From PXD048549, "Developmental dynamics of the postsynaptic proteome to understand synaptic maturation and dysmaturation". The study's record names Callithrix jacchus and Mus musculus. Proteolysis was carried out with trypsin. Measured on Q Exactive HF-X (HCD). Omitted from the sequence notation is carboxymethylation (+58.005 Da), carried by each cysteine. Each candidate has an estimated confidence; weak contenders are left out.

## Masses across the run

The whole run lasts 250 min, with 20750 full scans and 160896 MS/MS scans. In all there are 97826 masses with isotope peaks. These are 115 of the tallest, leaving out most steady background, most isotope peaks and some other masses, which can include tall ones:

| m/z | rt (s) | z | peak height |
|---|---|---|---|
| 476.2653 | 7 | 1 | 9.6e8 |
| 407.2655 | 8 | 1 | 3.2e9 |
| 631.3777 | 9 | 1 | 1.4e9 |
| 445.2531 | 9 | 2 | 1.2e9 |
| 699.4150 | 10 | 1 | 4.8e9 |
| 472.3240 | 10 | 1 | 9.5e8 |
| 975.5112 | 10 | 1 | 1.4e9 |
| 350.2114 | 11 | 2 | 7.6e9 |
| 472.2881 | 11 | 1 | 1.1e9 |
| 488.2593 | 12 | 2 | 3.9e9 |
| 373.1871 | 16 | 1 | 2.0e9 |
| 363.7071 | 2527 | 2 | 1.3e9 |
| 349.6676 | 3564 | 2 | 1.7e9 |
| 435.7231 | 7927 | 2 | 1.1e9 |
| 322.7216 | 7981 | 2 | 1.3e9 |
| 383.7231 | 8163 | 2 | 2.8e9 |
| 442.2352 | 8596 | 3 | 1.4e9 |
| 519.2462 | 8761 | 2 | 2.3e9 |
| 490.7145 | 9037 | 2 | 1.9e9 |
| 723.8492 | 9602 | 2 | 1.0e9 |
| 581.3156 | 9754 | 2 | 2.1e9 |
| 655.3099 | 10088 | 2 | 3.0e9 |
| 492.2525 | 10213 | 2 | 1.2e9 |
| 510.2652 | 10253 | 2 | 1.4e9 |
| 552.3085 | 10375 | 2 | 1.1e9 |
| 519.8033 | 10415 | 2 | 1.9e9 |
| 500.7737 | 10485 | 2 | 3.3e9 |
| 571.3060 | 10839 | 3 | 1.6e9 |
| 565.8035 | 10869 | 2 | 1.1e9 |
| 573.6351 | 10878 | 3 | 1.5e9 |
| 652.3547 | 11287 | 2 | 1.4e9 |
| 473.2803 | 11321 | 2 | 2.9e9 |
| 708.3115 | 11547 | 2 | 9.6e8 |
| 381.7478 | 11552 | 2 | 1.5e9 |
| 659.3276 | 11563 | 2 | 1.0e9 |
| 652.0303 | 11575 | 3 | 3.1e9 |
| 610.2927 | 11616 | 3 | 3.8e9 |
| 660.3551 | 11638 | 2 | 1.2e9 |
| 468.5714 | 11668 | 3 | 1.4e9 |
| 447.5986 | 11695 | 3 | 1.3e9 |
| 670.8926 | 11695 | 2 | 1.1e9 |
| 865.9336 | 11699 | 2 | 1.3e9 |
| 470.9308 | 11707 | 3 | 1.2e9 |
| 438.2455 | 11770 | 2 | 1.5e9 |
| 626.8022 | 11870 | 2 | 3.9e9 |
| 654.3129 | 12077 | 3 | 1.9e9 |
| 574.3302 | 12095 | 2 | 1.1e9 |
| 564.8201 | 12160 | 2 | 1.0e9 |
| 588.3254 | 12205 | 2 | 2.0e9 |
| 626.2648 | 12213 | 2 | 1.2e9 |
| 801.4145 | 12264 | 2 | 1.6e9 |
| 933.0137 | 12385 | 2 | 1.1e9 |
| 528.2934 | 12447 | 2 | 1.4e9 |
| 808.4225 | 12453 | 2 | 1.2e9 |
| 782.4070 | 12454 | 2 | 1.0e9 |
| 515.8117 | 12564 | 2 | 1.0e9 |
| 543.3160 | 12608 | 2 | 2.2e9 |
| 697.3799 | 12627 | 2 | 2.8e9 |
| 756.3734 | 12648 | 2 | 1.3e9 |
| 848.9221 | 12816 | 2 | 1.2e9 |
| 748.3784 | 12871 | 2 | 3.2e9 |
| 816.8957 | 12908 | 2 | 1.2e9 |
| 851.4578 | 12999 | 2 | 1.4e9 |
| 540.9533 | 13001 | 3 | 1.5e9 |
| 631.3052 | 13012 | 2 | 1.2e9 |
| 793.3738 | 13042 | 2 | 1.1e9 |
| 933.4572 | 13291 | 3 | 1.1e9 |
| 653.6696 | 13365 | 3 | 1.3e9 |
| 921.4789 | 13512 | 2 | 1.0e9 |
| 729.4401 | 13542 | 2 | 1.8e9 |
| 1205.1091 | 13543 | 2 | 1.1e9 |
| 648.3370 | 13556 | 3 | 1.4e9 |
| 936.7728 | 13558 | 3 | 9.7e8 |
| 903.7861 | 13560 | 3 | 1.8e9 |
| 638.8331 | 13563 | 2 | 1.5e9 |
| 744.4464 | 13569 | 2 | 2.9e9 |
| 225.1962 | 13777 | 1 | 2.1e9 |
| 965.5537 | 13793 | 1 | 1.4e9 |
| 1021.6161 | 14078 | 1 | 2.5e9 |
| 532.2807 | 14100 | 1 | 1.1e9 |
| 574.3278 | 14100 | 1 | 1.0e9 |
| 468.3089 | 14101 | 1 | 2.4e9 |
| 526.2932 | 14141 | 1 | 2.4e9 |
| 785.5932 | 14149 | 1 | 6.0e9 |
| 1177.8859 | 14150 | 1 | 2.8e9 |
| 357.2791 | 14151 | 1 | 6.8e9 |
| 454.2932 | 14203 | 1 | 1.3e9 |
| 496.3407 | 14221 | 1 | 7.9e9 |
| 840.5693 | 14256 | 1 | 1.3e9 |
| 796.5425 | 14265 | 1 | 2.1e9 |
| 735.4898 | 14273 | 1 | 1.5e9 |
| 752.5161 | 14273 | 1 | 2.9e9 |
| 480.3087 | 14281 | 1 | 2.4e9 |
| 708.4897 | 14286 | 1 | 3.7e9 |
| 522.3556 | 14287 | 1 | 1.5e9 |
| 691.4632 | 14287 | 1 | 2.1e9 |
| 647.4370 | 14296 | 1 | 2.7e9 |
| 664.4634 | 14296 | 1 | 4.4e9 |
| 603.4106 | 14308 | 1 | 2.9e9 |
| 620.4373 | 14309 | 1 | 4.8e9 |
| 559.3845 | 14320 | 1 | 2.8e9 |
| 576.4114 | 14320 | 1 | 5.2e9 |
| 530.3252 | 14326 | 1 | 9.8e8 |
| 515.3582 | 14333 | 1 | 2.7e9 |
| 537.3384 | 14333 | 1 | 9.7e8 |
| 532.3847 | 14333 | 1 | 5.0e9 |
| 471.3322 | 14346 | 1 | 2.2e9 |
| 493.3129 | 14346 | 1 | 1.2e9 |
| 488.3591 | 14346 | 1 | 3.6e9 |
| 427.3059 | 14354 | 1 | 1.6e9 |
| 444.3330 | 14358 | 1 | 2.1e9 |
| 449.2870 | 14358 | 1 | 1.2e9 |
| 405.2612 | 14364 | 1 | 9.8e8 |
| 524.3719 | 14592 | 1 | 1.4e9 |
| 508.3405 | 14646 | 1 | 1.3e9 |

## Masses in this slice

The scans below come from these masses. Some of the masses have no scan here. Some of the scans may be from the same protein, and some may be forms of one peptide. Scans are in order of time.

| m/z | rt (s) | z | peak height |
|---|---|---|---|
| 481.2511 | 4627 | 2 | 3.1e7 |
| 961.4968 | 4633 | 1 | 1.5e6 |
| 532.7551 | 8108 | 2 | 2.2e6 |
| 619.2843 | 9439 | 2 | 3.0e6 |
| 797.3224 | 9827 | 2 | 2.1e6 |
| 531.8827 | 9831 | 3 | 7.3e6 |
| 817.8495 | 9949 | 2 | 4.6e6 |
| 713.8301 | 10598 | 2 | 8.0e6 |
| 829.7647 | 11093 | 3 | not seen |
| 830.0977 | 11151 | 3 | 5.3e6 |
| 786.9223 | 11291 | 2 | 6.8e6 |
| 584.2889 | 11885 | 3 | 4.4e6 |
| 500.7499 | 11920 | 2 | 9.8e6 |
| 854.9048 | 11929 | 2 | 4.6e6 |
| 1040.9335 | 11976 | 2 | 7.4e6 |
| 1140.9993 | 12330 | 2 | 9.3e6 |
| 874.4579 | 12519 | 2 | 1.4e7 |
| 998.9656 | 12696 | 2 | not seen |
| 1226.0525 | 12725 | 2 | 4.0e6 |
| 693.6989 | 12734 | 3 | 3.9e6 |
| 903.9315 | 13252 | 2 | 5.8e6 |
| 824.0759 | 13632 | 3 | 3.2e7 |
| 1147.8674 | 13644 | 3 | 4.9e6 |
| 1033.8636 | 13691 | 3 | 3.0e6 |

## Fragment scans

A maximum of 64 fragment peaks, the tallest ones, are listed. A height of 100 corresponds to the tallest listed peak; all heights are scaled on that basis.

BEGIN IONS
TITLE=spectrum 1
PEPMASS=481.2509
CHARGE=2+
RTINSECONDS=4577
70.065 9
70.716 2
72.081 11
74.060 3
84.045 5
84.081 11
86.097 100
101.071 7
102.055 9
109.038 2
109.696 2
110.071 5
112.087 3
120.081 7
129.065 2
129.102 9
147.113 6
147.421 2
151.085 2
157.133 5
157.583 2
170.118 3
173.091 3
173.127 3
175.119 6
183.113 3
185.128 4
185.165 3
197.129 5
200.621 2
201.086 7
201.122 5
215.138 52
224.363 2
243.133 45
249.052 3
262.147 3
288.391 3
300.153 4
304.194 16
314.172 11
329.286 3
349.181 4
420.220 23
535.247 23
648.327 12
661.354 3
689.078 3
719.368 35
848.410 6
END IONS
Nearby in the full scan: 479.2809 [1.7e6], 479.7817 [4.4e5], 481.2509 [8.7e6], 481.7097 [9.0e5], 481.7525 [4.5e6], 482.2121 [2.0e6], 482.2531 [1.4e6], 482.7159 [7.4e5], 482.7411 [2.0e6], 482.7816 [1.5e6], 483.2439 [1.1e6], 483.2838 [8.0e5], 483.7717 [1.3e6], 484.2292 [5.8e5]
Sequences that fit: {"LEALDASSR": "very high, 99%"}
From: Clathrin light chain (CLTA, U3EBK3)
Marked peaks:
84.045  imm. E-H2O
86.097  imm. L/I
102.055  imm. E
112.087  imm. R-NH3
157.133  internal-AL-CO
173.091  internal-EA-CO
175.119  y1
185.128  internal-AL
201.086  internal-EA
215.138  a2
243.133  b2
300.153  internal-ALD
314.172  b3
349.181  y3
420.220  y4
535.247  y5
648.327  y6
719.368  y7
848.410  y8

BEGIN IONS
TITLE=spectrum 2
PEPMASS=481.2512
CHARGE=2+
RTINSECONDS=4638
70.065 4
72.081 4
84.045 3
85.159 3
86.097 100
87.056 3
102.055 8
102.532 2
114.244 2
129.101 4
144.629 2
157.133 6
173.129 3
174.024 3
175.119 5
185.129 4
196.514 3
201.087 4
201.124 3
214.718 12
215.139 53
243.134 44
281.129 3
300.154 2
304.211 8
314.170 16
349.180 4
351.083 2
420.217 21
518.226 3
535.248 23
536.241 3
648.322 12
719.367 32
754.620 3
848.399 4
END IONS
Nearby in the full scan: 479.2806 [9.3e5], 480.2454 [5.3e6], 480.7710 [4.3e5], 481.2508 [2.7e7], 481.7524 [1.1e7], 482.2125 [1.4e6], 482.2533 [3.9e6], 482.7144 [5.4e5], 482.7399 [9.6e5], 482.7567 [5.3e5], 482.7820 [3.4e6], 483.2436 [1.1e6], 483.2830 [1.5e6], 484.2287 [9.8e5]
Same precursor as scan 1. Recurring here: scan 1's b3, y1, y3, y4, y5, y6, y7 and y8.
Sequences that fit: {"LEALDASSR": "very high, 99%"}
From: Clathrin light chain (CLTA, U3EBK3)
Marked peaks:
84.045  imm. E-H2O
86.097  imm. L/I
102.055  imm. E
157.133  internal-AL-CO
175.119  y1
185.129  internal-AL
201.087  internal-EA
215.139  a2
243.134  b2
300.154  internal-ALD
314.170  b3
349.180  y3
420.217  y4
518.226  y5-NH3
535.248  y5
648.322  y6
719.367  y7
848.399  y8

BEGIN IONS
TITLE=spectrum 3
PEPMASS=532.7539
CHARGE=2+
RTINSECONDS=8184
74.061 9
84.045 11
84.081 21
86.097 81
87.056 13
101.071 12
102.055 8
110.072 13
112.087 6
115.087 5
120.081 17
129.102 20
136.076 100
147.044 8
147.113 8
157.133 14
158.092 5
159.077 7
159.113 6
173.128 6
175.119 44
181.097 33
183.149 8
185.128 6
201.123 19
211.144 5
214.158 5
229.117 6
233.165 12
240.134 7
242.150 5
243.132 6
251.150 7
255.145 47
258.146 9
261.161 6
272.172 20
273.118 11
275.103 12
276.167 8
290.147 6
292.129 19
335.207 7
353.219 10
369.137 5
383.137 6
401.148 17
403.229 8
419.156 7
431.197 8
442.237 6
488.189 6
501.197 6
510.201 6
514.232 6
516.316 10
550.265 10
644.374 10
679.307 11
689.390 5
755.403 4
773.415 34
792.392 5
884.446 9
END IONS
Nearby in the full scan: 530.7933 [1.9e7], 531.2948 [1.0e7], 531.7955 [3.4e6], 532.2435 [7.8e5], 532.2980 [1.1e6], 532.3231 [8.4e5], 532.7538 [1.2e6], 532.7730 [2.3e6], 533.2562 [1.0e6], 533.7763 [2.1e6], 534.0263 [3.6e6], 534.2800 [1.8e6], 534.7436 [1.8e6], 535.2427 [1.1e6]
Sequences that fit: {"TGNLETCLR": "very high, 99%"}
From: ARF GTPase-activating protein GIT1 isoform 1 (GIT1, U3FG87) (or a close relative)
Marked peaks:
74.061  a1
84.045  imm. E-H2O
86.097  imm. L/I
87.056  imm. N
102.055  imm. E
112.087  imm. R-NH3
158.092  y1-NH3
159.077  b2
175.119  y1
273.118  b3
550.265  y4
679.307  y5
792.392  y6
Likely interfering peptide: YQEQLLDR (2+, m/z 532.77): y2 290.147, b2 292.129, y3 403.229, y4 516.316, y5 644.374, y6 773.415

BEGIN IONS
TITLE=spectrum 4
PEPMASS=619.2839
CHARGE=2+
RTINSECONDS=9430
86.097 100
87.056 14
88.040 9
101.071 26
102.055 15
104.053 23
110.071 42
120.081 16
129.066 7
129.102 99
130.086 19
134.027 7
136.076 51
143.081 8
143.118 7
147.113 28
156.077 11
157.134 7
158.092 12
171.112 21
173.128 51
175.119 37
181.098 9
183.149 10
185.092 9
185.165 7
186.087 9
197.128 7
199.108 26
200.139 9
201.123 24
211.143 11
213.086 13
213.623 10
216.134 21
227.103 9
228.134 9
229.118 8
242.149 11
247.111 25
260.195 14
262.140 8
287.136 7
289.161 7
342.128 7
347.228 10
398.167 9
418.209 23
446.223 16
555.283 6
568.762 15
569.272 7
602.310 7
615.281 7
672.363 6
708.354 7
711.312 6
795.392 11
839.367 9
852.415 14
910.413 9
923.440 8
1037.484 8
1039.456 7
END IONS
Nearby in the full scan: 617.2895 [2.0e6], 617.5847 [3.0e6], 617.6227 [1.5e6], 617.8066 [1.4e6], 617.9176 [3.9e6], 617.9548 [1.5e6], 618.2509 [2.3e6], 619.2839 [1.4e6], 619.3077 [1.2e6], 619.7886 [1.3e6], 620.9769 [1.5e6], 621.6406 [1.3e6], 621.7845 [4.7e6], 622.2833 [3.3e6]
Sequences that fit: {"TPEDSSCISKI": "very high, 99%"}
From: ADP-ribosyl cyclase/cyclic ADP-ribose hydrolase 1 (CD38, U3CHI9)
Marked peaks:
86.097  imm. L/I
88.040  imm. D
102.055  imm. E
171.112  a2
181.098  b2-H2O
199.108  b2
260.195  y2
342.128  internal-PED
347.228  y3
568.762  y10++
708.354  y6
795.392  y7
910.413  y8
1039.456  y9

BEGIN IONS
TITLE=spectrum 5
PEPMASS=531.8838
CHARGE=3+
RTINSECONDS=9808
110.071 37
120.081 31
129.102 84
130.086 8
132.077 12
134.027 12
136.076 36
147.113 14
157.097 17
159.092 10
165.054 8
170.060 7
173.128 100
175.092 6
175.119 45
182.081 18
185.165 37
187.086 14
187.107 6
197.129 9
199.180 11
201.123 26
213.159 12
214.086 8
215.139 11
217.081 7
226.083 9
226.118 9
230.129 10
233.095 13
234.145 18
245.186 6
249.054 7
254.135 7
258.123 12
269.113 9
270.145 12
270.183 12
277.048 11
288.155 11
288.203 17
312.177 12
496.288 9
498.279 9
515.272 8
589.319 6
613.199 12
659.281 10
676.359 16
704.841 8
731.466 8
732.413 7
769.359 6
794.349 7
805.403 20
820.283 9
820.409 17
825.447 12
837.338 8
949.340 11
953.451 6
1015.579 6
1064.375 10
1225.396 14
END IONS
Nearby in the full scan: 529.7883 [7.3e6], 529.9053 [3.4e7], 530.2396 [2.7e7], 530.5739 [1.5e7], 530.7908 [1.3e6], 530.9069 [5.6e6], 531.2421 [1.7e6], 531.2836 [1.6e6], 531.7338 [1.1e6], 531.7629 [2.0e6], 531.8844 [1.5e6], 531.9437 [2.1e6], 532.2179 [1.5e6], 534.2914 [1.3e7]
Sequences that fit: {"GVLVCDECCSVHR": "very high, 99%"}
From: ARF GTPase-activating protein GIT1 isoform 1 (GIT1, U3FG87)
Marked peaks:
110.071  imm. H
129.102  a2
157.097  b2
175.119  y1
270.183  b3
312.177  y2
498.279  y4
613.199  y9++
949.340  y7
1064.375  y8
1225.396  y9

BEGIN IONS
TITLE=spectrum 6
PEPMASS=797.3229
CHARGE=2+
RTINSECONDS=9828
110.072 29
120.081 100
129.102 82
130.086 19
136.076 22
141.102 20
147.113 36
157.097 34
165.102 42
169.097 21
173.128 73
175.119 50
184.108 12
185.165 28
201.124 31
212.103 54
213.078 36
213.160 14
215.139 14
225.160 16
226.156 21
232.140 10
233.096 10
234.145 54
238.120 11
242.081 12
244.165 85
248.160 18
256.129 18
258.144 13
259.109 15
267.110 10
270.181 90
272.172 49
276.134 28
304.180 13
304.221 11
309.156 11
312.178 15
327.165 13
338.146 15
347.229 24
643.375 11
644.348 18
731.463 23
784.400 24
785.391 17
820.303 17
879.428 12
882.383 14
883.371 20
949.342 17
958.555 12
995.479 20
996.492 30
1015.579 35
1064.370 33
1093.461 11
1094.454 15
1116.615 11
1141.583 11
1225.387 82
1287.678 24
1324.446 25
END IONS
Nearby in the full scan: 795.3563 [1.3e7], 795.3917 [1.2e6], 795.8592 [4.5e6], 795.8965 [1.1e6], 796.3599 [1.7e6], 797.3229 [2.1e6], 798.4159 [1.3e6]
The same neutral mass as scan 5, at another charge and at about the same time. Recurring here: scan 5's b2, b3, y1, y2, y7, y8 and y9.
Sequences that fit: {"GVLVCDECCSVHR": "very high, 99%"}
From: ARF GTPase-activating protein GIT1 isoform 1 (GIT1, U3FG87)
Marked peaks:
110.072  imm. H
129.102  a2
157.097  b2
175.119  y1
270.181  b3
312.178  y2
820.303  y6
949.342  y7
1064.370  y8
1225.387  y9
1324.446  y10

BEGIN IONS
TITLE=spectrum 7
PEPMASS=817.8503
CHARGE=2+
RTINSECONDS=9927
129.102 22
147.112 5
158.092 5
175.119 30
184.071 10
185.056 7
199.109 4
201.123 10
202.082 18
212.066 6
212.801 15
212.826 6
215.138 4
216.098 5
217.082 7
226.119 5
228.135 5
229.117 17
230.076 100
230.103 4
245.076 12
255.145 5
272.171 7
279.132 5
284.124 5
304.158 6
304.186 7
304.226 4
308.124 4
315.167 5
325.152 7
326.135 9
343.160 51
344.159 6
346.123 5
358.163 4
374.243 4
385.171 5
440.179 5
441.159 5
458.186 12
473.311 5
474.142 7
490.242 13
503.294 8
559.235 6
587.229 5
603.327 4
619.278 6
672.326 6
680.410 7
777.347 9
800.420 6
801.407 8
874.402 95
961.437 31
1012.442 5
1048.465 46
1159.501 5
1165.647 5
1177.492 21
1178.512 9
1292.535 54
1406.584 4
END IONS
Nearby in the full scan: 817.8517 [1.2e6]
Sequences that fit: {"NDIDESSPGTEWER": "very high, 99%"}
From: Clathrin light chain (CLTA, U3EBK3)
Marked peaks:
158.092  y1-NH3
175.119  y1
201.123  internal-DI-CO
202.082  a2
212.066  b2-H2O
217.082  internal-ES
229.117  internal-DI
230.076  b2
245.076  internal-DE
304.158  y2
315.167  a3
325.152  b3-H2O
326.135  b3-NH3
343.160  b3
358.163  internal-IDE
385.171  internal-PGTE
440.179  b4-H2O
441.159  b4-NH3
458.186  b4
490.242  y3
559.235  a5
587.229  b5
619.278  y4
777.347  y6
874.402  y7
961.437  y8
1048.465  y9
1159.501  y10-H2O
1292.535  y11

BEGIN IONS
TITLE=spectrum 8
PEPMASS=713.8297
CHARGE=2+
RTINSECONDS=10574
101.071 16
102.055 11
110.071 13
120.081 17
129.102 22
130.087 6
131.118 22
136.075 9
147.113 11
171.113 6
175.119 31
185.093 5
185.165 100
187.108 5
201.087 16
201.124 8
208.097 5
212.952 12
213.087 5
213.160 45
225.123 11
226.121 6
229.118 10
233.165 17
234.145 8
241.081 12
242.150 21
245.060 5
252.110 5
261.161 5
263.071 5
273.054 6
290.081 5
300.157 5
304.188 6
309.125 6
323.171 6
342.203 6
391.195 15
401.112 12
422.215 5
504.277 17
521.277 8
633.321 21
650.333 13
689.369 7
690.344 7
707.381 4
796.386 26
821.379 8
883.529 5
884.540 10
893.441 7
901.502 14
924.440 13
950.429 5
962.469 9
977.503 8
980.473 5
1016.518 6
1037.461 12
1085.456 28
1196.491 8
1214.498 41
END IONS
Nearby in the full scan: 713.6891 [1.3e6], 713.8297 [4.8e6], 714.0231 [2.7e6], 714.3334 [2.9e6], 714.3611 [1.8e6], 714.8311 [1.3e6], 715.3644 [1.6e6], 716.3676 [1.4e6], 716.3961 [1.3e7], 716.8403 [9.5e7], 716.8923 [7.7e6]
Sequences that fit: {"LVECQYELTDR": "very high, 99%"}
From: ARF GTPase-activating protein GIT1 isoform 1 (GIT1, U3FG87)
Marked peaks:
101.071  imm. Q
102.055  imm. E
136.075  imm. Y
175.119  y1
185.165  a2
201.124  internal-VE-CO
213.160  b2
229.118  internal-VE
290.081  internal-CQ
342.203  b3
391.195  y3
504.277  y4
633.321  y5
796.386  y6
924.440  y7
1085.456  y8
1196.491  y9-H2O
1214.498  y9

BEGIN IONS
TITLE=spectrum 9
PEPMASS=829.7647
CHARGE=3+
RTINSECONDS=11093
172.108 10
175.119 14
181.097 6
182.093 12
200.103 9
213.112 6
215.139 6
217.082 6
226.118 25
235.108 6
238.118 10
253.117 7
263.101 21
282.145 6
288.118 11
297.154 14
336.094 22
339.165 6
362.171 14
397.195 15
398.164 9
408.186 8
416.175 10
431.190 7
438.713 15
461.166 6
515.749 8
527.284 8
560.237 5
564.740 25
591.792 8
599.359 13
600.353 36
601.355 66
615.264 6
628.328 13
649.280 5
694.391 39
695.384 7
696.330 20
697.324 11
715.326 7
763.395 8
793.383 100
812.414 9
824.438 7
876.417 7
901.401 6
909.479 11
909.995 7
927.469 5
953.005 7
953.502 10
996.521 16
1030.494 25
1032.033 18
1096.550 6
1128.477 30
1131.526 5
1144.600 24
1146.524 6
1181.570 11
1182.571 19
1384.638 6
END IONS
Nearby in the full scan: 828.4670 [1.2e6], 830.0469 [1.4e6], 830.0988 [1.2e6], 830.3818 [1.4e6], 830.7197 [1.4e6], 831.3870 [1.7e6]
Sequences that fit: {"QAPQASSGLMEPPGPSTPVVQRPR": "high, 90%"}
From: Synapsin III (SYN3, B0KWT3)
Marked peaks:
172.108  a2
175.119  y1
182.093  b2-H2O
200.103  b2
297.154  b3
339.165  internal-PGPS
408.186  b4-NH3
694.391  y13++
763.395  y22+++
824.438  y15++
909.479  y17++
953.005  y18++
953.502  y18++ M+1
996.521  y19++
1032.033  y20++
1144.600  y22++

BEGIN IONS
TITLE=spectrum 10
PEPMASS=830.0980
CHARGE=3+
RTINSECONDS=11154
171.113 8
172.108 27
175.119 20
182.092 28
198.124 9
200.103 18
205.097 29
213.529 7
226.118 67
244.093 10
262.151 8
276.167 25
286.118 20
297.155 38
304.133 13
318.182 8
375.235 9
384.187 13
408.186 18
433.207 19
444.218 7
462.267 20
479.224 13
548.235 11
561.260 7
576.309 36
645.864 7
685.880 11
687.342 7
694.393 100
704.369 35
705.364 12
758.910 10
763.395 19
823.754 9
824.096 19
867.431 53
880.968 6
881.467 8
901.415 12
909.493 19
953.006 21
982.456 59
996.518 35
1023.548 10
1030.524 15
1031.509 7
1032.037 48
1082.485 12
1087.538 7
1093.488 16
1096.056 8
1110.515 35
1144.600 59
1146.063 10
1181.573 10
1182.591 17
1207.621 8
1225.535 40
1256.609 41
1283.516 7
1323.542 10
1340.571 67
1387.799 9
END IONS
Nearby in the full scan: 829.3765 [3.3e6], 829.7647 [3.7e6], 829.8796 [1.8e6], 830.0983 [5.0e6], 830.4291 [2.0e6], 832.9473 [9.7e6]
Sequences that fit: {"QAPQASSGLMEPPGPSTPVVQRPR selected as M+1": "high, 90%"}
From: Synapsin III (SYN3, B0KWT3)
Marked peaks:
172.108  a2
175.119  y1
182.092  b2-H2O
200.103  b2
297.155  b3
384.187  internal-PQAS
408.186  b4-NH3
479.224  b5-NH3
645.864  y12++
685.880  y13-NH3++
694.393  y13++
758.910  y14++
763.395  y22+++
823.754  precursor-H2O+++
824.096  precursor-NH3+++
880.968  y16++
881.467  y16++ M+1
909.493  y17++
953.006  y18++
996.518  y19++
1032.037  y20++
1082.485  b11-H2O
1087.538  y21-NH3++
1096.056  y21++
1144.600  y22++
1387.799  y13

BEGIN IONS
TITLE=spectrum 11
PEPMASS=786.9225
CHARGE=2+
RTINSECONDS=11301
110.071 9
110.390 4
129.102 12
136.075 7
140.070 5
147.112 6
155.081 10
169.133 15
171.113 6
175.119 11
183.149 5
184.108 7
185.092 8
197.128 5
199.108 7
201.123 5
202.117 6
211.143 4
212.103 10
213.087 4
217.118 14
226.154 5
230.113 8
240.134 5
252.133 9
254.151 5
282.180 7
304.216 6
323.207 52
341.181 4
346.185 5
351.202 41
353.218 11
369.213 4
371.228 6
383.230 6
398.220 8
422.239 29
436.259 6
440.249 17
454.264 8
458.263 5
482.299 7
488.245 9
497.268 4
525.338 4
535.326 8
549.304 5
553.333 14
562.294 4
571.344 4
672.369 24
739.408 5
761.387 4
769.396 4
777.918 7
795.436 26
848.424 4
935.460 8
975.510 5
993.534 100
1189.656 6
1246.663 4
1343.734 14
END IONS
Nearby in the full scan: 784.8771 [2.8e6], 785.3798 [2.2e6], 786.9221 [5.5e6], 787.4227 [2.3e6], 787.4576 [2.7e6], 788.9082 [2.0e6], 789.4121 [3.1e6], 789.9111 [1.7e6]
Sequences that fit: {"QTPGPVPTPPLPSER": "very high, 99%"}
From: ARF GTPase-activating protein GIT1 isoform 1 (GIT1, U3FG87)
Marked peaks:
175.119  y1
202.117  a2
212.103  b2-H2O
213.087  b2-NH3
230.113  b2
252.133  internal-PGP
254.151  internal-GPV
351.202  internal-PGPV
398.220  y7++
488.245  y4
497.268  y9++
549.304  internal-PGPVPT
562.294  b6-H2O
672.369  y13++
761.387  b8-NH3
777.918  precursor-H2O++
795.436  y7
993.534  y9
1189.656  y11
1343.734  y13

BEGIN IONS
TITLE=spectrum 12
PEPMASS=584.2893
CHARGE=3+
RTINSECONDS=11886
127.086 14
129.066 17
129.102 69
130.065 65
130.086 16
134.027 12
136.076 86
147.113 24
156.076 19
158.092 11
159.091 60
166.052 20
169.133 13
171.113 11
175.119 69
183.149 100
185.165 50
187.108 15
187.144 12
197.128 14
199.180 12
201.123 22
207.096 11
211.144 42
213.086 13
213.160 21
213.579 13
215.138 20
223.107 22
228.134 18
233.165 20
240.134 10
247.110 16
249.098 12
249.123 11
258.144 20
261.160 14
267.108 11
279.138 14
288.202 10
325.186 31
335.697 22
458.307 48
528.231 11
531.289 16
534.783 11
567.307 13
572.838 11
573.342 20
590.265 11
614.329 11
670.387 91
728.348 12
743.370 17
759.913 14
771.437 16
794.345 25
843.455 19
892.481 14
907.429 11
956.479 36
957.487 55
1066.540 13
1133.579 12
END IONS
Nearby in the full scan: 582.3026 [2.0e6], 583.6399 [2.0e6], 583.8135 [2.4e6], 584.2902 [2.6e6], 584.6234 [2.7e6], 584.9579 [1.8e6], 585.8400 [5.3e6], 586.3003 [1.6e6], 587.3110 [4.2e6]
Sequences that fit: {"EHGVGQADWTPDLGLR": "very high, 99%"}
From: 182 kDa tankyrase-1-binding protein (TNKS1BP1, F6YM25)
Marked peaks:
158.092  y1-NH3
159.091  imm. W
175.119  y1
249.098  b2-H2O
267.108  b2
288.202  y2
335.697  y6++
458.307  y4
573.342  y5
590.265  b6-H2O
670.387  y6
771.437  y7
794.345  b8

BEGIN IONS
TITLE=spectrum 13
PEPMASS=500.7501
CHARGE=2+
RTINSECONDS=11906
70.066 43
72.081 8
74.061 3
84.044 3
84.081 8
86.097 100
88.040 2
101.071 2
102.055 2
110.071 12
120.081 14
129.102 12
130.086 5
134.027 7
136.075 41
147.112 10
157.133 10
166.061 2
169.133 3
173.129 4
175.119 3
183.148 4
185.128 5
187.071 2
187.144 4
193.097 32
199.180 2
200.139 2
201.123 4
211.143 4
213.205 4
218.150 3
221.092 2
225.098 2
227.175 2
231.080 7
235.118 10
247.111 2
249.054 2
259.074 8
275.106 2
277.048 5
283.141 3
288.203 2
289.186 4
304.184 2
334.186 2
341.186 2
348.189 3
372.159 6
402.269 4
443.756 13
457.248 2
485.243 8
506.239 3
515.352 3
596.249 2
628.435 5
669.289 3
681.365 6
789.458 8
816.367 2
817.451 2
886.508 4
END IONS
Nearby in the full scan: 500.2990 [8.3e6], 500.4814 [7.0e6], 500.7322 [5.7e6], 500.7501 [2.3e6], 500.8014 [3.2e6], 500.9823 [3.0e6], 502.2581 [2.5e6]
Sequences that fit: {"LAFYLCGR": "moderate, 75%"}
From: ARF GTPase-activating protein GIT1 isoform 1 (GIT1, U3FG87) (or a close relative), if the peptide is right
Marked peaks:
86.097  imm. L/I
120.081  imm. F
136.075  imm. Y
157.133  a2
175.119  y1
185.128  b2
506.239  y4
816.367  y6
Likely interfering peptide: IPCLIIAAK (2+, m/z 500.30): y1 147.112, b2 211.143, y2 218.150, y3 289.186, b3 372.159, y4 402.269, b4 485.243, y5 515.352, y6 628.435, y7 789.458, y8 886.508

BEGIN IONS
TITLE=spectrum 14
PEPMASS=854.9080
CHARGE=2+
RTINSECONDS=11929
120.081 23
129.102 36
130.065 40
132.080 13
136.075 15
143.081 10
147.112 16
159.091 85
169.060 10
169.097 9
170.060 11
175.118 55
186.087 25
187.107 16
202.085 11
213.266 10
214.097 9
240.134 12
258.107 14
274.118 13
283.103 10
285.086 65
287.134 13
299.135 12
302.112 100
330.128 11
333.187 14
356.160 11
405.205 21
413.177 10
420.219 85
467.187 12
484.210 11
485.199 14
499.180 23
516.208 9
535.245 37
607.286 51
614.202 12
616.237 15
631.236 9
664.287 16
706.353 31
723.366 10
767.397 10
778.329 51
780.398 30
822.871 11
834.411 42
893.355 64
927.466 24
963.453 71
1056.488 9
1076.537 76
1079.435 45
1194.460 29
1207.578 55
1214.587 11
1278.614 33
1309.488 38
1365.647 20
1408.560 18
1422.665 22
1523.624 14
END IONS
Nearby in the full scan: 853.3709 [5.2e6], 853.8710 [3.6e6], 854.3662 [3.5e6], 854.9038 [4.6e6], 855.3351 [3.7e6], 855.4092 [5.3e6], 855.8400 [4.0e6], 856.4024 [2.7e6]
Sequences that fit: {"ANTGSAMLEQVAMTER": "high, 90%"}
From: Synapsin III (SYN3, B0KWT3)
Marked peaks:
169.060  b2-NH3
175.118  y1
186.087  b2
287.134  b3
405.205  y3
413.177  b5-H2O
484.210  b6-H2O
485.199  b6-NH3
607.286  y5
616.237  b7-NH3
706.353  y6
834.411  y7
963.453  y8
1076.537  y9
1207.578  y10
1278.614  y11
1365.647  y12
1422.665  y13

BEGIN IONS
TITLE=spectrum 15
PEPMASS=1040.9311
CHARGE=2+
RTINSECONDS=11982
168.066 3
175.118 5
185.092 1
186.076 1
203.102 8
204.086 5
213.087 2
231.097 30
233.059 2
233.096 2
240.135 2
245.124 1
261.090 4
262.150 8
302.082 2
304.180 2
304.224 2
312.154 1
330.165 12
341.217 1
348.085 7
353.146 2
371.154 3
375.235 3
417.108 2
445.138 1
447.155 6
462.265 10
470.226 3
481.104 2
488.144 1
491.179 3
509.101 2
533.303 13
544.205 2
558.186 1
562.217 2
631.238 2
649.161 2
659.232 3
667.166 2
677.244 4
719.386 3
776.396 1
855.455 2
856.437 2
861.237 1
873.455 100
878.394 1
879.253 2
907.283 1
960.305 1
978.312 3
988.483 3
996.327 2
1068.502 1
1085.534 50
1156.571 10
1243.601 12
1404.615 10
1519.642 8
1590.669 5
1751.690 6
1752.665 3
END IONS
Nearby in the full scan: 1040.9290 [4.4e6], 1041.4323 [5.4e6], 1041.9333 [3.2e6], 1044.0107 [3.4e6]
Sequences that fit: {"TEVCADCSAPDPGWASISR": "very high, 99%"}
From: ARF GTPase-activating protein GIT1 isoform 1 (GIT1, U3FG87)
Marked peaks:
175.118  y1
203.102  a2
213.087  b2-H2O
231.097  b2
233.059  internal-CA
233.096  internal-VC-CO
245.124  y2-NH3
261.090  internal-VC
262.150  y2
312.154  b3-H2O
330.165  b3
348.085  internal-CAD
371.154  internal-SAPD
375.235  y3
447.155  internal-VCAD
462.265  y4
491.179  b4
509.101  internal-CADC
533.303  y5
544.205  b5-H2O
562.217  b5
659.232  b6-H2O
677.244  b6
719.386  y6
776.396  y7
856.437  y8-NH3
873.455  y8
907.283  b8-H2O
978.312  b9-H2O
988.483  y9
996.327  b9
1068.502  y10-NH3
1085.534  y10
1156.571  y11
1243.601  y12
1404.615  y13
1519.642  y14
1590.669  y15
1751.690  y16

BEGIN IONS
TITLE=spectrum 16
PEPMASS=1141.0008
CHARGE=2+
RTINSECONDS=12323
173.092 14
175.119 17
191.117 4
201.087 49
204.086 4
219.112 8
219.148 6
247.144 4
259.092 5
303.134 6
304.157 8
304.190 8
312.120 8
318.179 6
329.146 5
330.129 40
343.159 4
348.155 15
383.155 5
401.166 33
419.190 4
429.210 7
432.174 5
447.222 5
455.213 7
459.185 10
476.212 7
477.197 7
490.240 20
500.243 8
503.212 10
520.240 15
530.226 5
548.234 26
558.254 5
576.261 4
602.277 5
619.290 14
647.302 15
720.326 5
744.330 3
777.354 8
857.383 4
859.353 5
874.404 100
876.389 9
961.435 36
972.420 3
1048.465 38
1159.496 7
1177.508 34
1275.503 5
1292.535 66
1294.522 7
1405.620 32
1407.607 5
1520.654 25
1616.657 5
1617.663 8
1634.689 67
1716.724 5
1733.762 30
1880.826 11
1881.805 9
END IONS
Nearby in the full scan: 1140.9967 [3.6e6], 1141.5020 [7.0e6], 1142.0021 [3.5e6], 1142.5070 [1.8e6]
Relative to scan 7, this peptide measures about 646.30 Da heavier. Recurring here: that scan's y1, y2, y3, y6, y7, y8, y9 and y11.
Sequences that fit: {"AEEAFVNDIDESSPGTEWER": "very high, 99%"}
From: Clathrin light chain (CLTA, U3EBK3)
Marked peaks:
173.092  a2
175.119  y1
191.117  internal-AF-CO
201.087  b2
219.112  internal-AF
219.148  internal-FV-CO
247.144  internal-FV
259.092  internal-EE
304.157  y2
312.120  b3-H2O
318.179  internal-AFV
329.146  internal-VND
330.129  b3
343.159  internal-NDI
348.155  internal-EAF
383.155  b4-H2O
401.166  b4
447.222  internal-EAFV
476.212  internal-FVND
477.197  internal-EEAF
490.240  y3
520.240  a5
530.226  b5-H2O
548.234  b5
647.302  b6
720.326  y5
777.354  y6
857.383  y7-NH3
859.353  b8-NH3
874.404  y7
961.435  y8
972.420  b9-NH3
1048.465  y9
1159.496  y10-H2O
1177.508  y10
1275.503  y11-NH3
1292.535  y11
1405.620  y12
1520.654  y13
1617.663  y14-NH3
1634.689  y14
1716.724  y15-NH3
1733.762  y15
1880.826  y16

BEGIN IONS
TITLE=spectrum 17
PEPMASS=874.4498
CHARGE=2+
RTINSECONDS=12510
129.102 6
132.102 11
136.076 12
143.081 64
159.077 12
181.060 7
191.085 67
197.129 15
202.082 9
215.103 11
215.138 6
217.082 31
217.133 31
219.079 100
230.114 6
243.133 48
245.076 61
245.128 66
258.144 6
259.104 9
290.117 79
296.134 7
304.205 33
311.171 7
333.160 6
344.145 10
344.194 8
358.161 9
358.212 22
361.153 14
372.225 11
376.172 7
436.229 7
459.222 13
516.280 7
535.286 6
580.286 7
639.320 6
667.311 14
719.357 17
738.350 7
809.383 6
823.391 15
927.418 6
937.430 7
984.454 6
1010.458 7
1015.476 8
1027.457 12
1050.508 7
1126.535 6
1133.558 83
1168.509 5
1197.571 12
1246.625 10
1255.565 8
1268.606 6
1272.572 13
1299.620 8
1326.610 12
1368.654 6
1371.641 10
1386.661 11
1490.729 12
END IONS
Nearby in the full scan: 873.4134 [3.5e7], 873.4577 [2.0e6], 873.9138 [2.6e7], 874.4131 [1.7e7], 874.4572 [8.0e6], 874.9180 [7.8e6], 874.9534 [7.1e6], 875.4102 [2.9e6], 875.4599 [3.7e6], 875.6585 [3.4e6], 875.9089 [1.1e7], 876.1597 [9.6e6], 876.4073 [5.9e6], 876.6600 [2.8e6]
Sequences that fit: {"SAVPFLPVNPEYSATR": "low, 55%"}
From: ARF GTPase-activating protein GIT1 isoform 1 (GIT1, U3FG87), if the peptide is right
Marked peaks:
136.076  imm. Y
159.077  b2
258.144  b3
823.391  y7
937.430  y8
1133.558  y10
1246.625  y11
Likely interfering peptide: SMAASGNLGHTPFVDEL (2+, m/z 873.41): y1 132.102, b2 219.079, b3 290.117, b4 361.153, y3 376.172, y6 719.357, b11 1027.457

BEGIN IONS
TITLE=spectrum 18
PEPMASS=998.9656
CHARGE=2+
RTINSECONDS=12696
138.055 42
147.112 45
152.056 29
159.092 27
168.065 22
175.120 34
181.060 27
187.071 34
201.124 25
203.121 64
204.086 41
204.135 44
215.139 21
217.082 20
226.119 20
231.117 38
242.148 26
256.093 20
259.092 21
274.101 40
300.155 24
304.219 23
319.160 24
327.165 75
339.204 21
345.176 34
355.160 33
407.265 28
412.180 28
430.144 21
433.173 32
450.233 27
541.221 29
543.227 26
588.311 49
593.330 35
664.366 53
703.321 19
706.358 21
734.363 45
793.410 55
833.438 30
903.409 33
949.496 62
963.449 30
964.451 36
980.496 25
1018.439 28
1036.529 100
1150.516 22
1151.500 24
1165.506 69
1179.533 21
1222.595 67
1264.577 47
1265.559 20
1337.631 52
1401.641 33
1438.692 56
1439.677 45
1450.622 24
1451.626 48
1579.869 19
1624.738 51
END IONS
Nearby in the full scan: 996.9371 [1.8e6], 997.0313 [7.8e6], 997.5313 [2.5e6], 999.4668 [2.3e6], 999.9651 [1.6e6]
Sequences that fit: {"ESGVGETDWSGVEAGEFLK": "very high, 99%"}
From: 182 kDa tankyrase-1-binding protein (TNKS1BP1, F6YM25)
Marked peaks:
147.112  y1
159.092  imm. W
217.082  b2
256.093  b3-H2O
274.101  b3
300.155  internal-VEA
355.160  b4-H2O
407.265  y3
412.180  b5-H2O
541.221  b6-H2O
593.330  y5
664.366  y6
793.410  y7
949.496  y9
1036.529  y10
1222.595  y11
1337.631  y12
1438.692  y13
1624.738  y15

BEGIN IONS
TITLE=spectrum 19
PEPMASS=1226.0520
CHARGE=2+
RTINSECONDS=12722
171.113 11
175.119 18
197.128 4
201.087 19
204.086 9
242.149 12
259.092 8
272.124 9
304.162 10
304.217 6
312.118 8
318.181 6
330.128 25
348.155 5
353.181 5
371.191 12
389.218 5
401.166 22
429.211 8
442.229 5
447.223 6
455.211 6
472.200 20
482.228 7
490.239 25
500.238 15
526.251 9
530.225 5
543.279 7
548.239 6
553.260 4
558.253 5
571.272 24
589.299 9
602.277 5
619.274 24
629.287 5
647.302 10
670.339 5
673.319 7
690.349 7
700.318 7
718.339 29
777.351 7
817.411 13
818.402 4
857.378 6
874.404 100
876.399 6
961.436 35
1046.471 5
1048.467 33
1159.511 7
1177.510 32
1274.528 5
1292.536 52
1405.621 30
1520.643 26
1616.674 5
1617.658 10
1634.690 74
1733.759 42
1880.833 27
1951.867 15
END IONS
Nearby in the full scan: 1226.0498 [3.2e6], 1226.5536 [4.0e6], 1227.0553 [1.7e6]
Relative to scan 16, this peptide measures about 170.10 Da heavier. Recurring here: scan 16's y9, y10, y11, y12, y13, y14, y15 and y16. Moved by the same mass: scan 16's b2 to 371.191 (b4 here), b3 to 500.238 (b5 here), b4 to 571.272 (b6 here), b5 to 718.339 (b7 here), b6 to 817.411 (b8 here).
Sequences that fit: {"VAAEEAFVNDIDESSPGTEWER": "very high, 99%"}
From: Clathrin light chain (CLTA, U3EBK3)
Marked peaks:
171.113  b2
175.119  y1
201.087  internal-AE
242.149  b3
259.092  internal-EE
272.124  internal-AAE
304.162  y2
312.118  internal-AEE-H2O
318.181  internal-AFV
330.128  internal-AEE
348.155  internal-EAF
353.181  b4-H2O
371.191  b4
401.166  internal-AAEE
442.229  internal-VNDI
447.223  internal-EAFV
482.228  b5-H2O
490.239  y3
500.238  b5
543.279  a6
553.260  b6-H2O
571.272  b6
690.349  a7
718.339  b7
777.351  y6
817.411  b8
857.378  y7-NH3
874.404  y7
961.436  y8
1046.471  b10
1048.467  y9
1177.510  y10
1274.528  y11-H2O
1292.536  y11
1405.621  y12
1520.643  y13
1616.674  y14-H2O
1617.658  y14-NH3
1634.690  y14
1733.759  y15
1880.833  y16
1951.867  y17

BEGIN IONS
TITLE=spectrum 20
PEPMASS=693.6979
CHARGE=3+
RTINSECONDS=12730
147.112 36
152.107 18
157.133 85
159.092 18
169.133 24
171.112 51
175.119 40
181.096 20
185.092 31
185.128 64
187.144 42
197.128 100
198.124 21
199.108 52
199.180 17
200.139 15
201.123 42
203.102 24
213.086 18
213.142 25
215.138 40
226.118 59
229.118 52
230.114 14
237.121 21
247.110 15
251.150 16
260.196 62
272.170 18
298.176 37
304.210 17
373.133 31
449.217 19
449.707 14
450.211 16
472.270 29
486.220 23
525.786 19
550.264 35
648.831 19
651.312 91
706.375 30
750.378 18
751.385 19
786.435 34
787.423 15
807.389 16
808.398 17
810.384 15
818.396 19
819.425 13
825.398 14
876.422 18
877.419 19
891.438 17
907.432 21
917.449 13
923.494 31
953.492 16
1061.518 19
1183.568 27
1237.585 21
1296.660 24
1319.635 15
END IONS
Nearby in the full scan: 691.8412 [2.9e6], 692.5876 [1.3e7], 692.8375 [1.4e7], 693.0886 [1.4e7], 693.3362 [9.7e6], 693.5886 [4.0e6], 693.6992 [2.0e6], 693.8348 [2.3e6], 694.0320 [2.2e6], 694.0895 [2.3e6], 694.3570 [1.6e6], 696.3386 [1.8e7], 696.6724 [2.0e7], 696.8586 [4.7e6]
Sequences that fit: {"ALIDEQILCVHGGLSPDIK": "very high, 99%"}
From: Serine/threonine-protein phosphatase 6 catalytic subunit (Ppp6c, Q9CQR6, Mus musculus)
Marked peaks:
147.112  y1
157.133  a2
185.128  b2
260.196  y2
298.176  internal-LSP
373.133  internal-DEQ
472.270  y4
486.220  internal-IDEQ
648.831  y12++
786.435  y8
891.438  y16++
923.494  y9
1183.568  y11
1296.660  y12

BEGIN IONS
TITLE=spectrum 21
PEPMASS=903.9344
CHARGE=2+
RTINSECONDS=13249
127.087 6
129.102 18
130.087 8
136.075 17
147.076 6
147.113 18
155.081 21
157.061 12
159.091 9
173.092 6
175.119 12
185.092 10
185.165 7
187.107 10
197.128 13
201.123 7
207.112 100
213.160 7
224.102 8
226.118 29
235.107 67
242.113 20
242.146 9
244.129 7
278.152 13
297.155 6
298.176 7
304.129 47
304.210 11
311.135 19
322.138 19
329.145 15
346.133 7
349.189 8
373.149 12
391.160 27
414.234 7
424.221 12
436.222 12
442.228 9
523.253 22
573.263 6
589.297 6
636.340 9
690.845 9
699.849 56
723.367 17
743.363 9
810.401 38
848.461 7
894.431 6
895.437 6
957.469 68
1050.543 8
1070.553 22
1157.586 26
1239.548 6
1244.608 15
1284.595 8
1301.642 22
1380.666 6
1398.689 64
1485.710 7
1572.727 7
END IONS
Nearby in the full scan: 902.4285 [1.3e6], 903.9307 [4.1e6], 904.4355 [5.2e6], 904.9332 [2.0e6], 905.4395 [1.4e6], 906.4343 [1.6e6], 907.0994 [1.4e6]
Sequences that fit: {"SFSSPGSSIFSSLSSAMK": "very high, 99%"}
From: Synapsin III (SYN3, B0KWT3)
Marked peaks:
127.087  internal-PG-CO
129.102  y1-H2O
130.087  y1-NH3
147.113  y1
155.081  internal-PG
185.092  internal-SP
201.123  internal-SI
207.112  a2
224.102  internal-SPG-H2O
235.107  b2
242.113  internal-SPG
278.152  y2
304.129  b3-H2O
322.138  b3
329.145  internal-SSPG
349.189  y3
391.160  b4-H2O
436.222  y4
442.228  internal-PGSSI
523.253  y5
589.297  internal-PGSSIF
636.340  y6
690.845  y14-H2O++
699.849  y14++
723.367  y7
743.363  y15++
810.401  y8
957.469  y9
1070.553  y10
1157.586  y11
1244.608  y12
1284.595  b13
1301.642  y13
1380.666  y14-H2O
1398.689  y14
1485.710  y15

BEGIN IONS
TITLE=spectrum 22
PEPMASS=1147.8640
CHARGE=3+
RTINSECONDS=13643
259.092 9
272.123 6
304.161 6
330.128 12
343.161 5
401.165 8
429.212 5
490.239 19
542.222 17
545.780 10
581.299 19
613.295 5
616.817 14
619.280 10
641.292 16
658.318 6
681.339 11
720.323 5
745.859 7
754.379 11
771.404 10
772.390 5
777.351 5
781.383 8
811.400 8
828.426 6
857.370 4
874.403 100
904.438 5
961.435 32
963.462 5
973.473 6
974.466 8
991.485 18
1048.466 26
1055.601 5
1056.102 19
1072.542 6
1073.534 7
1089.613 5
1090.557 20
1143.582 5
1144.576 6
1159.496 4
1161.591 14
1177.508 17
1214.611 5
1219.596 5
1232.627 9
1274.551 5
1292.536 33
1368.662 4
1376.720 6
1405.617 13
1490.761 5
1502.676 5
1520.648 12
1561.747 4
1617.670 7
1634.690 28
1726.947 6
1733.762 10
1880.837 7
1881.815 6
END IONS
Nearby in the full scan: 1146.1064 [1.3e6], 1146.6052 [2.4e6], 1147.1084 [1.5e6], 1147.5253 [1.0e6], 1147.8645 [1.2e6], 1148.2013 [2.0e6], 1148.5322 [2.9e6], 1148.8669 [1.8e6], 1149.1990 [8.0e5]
Relative to scan 19, this peptide measures about 990.48 Da heavier. Shared peaks include scan 19's y9, y10, y11, y12, y13, y14, y15 and y16. Shifted by that mass: scan 19's b2 to 1161.591 (b11 here), b3 to 1232.627 (b12 here), b6 to 1561.747 (b15 here).
Sequences that fit: {"QPFADVIGYVAAEEAFVNDIDESSPGTEWER": "very high, 99%"}
From: Clathrin light chain (CLTA, U3EBK3)
Marked peaks:
259.092  internal-EE
272.123  internal-AAE
304.161  y2
330.128  internal-AEE
343.161  internal-NDI
401.165  internal-AAEE
490.239  y3
542.222  b5-NH3
619.280  y4
641.292  b6-NH3
658.318  b6
720.323  y5
754.379  b7-NH3
771.404  b7
777.351  y6
811.400  b8-NH3
828.426  b8
857.370  y7-NH3
874.403  y7
961.435  y8
973.473  b9-H2O
974.466  b9-NH3
991.485  b9
1048.466  y9
1072.542  b10-H2O
1073.534  b10-NH3
1090.557  b10
1143.582  b11-H2O
1144.576  b11-H2O M+1
1159.496  y10-H2O
1161.591  b11
1177.508  y10
1214.611  b12-H2O
1232.627  b12
1292.536  y11
1405.617  y12
1520.648  y13
1561.747  b15
1617.670  y14-NH3
1634.690  y14
1733.762  y15
1880.837  y16

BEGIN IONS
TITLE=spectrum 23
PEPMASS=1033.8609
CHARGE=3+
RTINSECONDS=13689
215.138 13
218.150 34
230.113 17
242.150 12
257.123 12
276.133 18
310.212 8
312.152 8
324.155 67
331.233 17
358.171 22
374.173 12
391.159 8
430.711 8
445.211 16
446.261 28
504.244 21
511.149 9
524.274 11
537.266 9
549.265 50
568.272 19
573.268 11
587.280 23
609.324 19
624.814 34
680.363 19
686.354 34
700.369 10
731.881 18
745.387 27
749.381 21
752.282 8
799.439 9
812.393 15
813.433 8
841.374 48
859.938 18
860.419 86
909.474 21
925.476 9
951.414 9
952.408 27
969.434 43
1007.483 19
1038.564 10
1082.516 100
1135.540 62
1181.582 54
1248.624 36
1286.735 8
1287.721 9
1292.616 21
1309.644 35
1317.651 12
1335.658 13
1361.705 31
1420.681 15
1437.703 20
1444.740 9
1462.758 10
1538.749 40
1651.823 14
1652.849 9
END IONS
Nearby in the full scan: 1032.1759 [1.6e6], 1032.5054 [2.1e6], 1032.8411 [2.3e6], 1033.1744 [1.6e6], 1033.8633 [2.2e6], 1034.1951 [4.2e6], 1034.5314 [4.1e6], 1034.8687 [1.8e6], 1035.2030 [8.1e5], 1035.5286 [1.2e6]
Sequences that fit: {"TVPPEPGAPVDFQLLTQQVIQCAYDIAK": "very high, 99%"}
From: ARF GTPase-activating protein GIT1 isoform 1 (GIT1, U3FG87)
Marked peaks:
215.138  internal-LT
218.150  y2
230.113  internal-TQ
242.150  internal-QL
257.123  internal-QQ
276.133  internal-FQ
324.155  internal-PPE
331.233  y3
358.171  internal-TQQ
391.159  internal-DFQ
446.261  y4
504.244  internal-DFQL
511.149  internal-CAYD
524.274  b5
537.266  internal-PGAPVD
549.265  internal-PPEPGA
587.280  internal-PVDFQ
609.324  y5
680.363  y6
700.369  internal-PVDFQL
749.381  b8
841.374  y7
951.414  y8-H2O
952.408  y8-NH3
969.434  y8
1082.516  y9
1181.582  y10
1292.616  y11-NH3
1309.644  y11
1317.651  b13-H2O
1335.658  b13
1420.681  y12-NH3
1437.703  y12
1538.749  y13
1651.823  y14

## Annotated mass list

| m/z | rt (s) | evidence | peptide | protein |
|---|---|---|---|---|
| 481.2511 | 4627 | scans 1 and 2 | LEALDASSR | CLTA |
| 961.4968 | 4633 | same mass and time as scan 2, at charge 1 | LEALDASSR | CLTA |
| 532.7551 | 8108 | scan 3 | TGNLETCLR | GIT1 (or a close relative) |
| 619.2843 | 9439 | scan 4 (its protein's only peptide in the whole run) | TPEDSSCISKI | CD38 (rests on one peptide) |
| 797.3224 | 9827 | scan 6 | GVLVCDECCSVHR | GIT1 |
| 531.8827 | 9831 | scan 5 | GVLVCDECCSVHR | GIT1 |
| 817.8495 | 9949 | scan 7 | NDIDESSPGTEWER | CLTA |
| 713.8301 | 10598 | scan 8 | LVECQYELTDR | GIT1 |
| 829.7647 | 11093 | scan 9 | QAPQASSGLMEPPGPSTPVVQRPR | SYN3 |
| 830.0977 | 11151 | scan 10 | QAPQASSGLMEPPGPSTPVVQRPR selected as M+1 | SYN3 |
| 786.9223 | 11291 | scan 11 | QTPGPVPTPPLPSER | GIT1 |
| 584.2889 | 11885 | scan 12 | EHGVGQADWTPDLGLR | TNKS1BP1 |
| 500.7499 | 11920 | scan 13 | LAFYLCGR (uncertain) | GIT1 (or a close relative), if the peptide is right |
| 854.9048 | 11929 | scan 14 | ANTGSAMLEQVAMTER | SYN3 |
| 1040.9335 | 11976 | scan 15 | TEVCADCSAPDPGWASISR | GIT1 |
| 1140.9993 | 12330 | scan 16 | AEEAFVNDIDESSPGTEWER | CLTA |
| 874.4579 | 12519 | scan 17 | SAVPFLPVNPEYSATR (uncertain) | GIT1, if the peptide is right |
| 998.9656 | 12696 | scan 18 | ESGVGETDWSGVEAGEFLK | TNKS1BP1 |
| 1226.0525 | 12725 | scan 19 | VAAEEAFVNDIDESSPGTEWER | CLTA |
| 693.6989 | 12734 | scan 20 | ALIDEQILCVHGGLSPDIK | Ppp6c |
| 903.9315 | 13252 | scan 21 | SFSSPGSSIFSSLSSAMK | SYN3 |
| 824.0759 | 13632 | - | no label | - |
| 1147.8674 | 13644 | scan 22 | QPFADVIGYVAAEEAFVNDIDESSPGTEWER | CLTA |
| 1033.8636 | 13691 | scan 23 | TVPPEPGAPVDFQLLTQQVIQCAYDIAK | GIT1 |

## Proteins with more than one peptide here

- Scans 1, 2, 7, 16, 19 and 22: 5 peptides of Clathrin light chain (CLTA, U3EBK3). These scans cover residues 121-129 and 171-201 of its 236 residues.
- Scans 3, 5, 6, 8, 11, 15 and 23: 6 peptides of ARF GTPase-activating protein GIT1 isoform 1 (GIT1, U3FG87). These scans cover residues 8-39, 143-151, 219-229, 482-496 and 728-755 of its 770 residues. 1 of the peptides could also come from a close relative. Scans 13 and 17 may belong here too.
- Scans 9, 10, 14 and 21: 3 peptides of Synapsin III (SYN3, B0KWT3). These scans cover residues 51-92 and 316-331 of its 580 residues.
- Scans 12 and 18: 2 peptides of 182 kDa tankyrase-1-binding protein (TNKS1BP1, F6YM25). These scans cover residues 1254-1272 and 1275-1290 of its 1731 residues.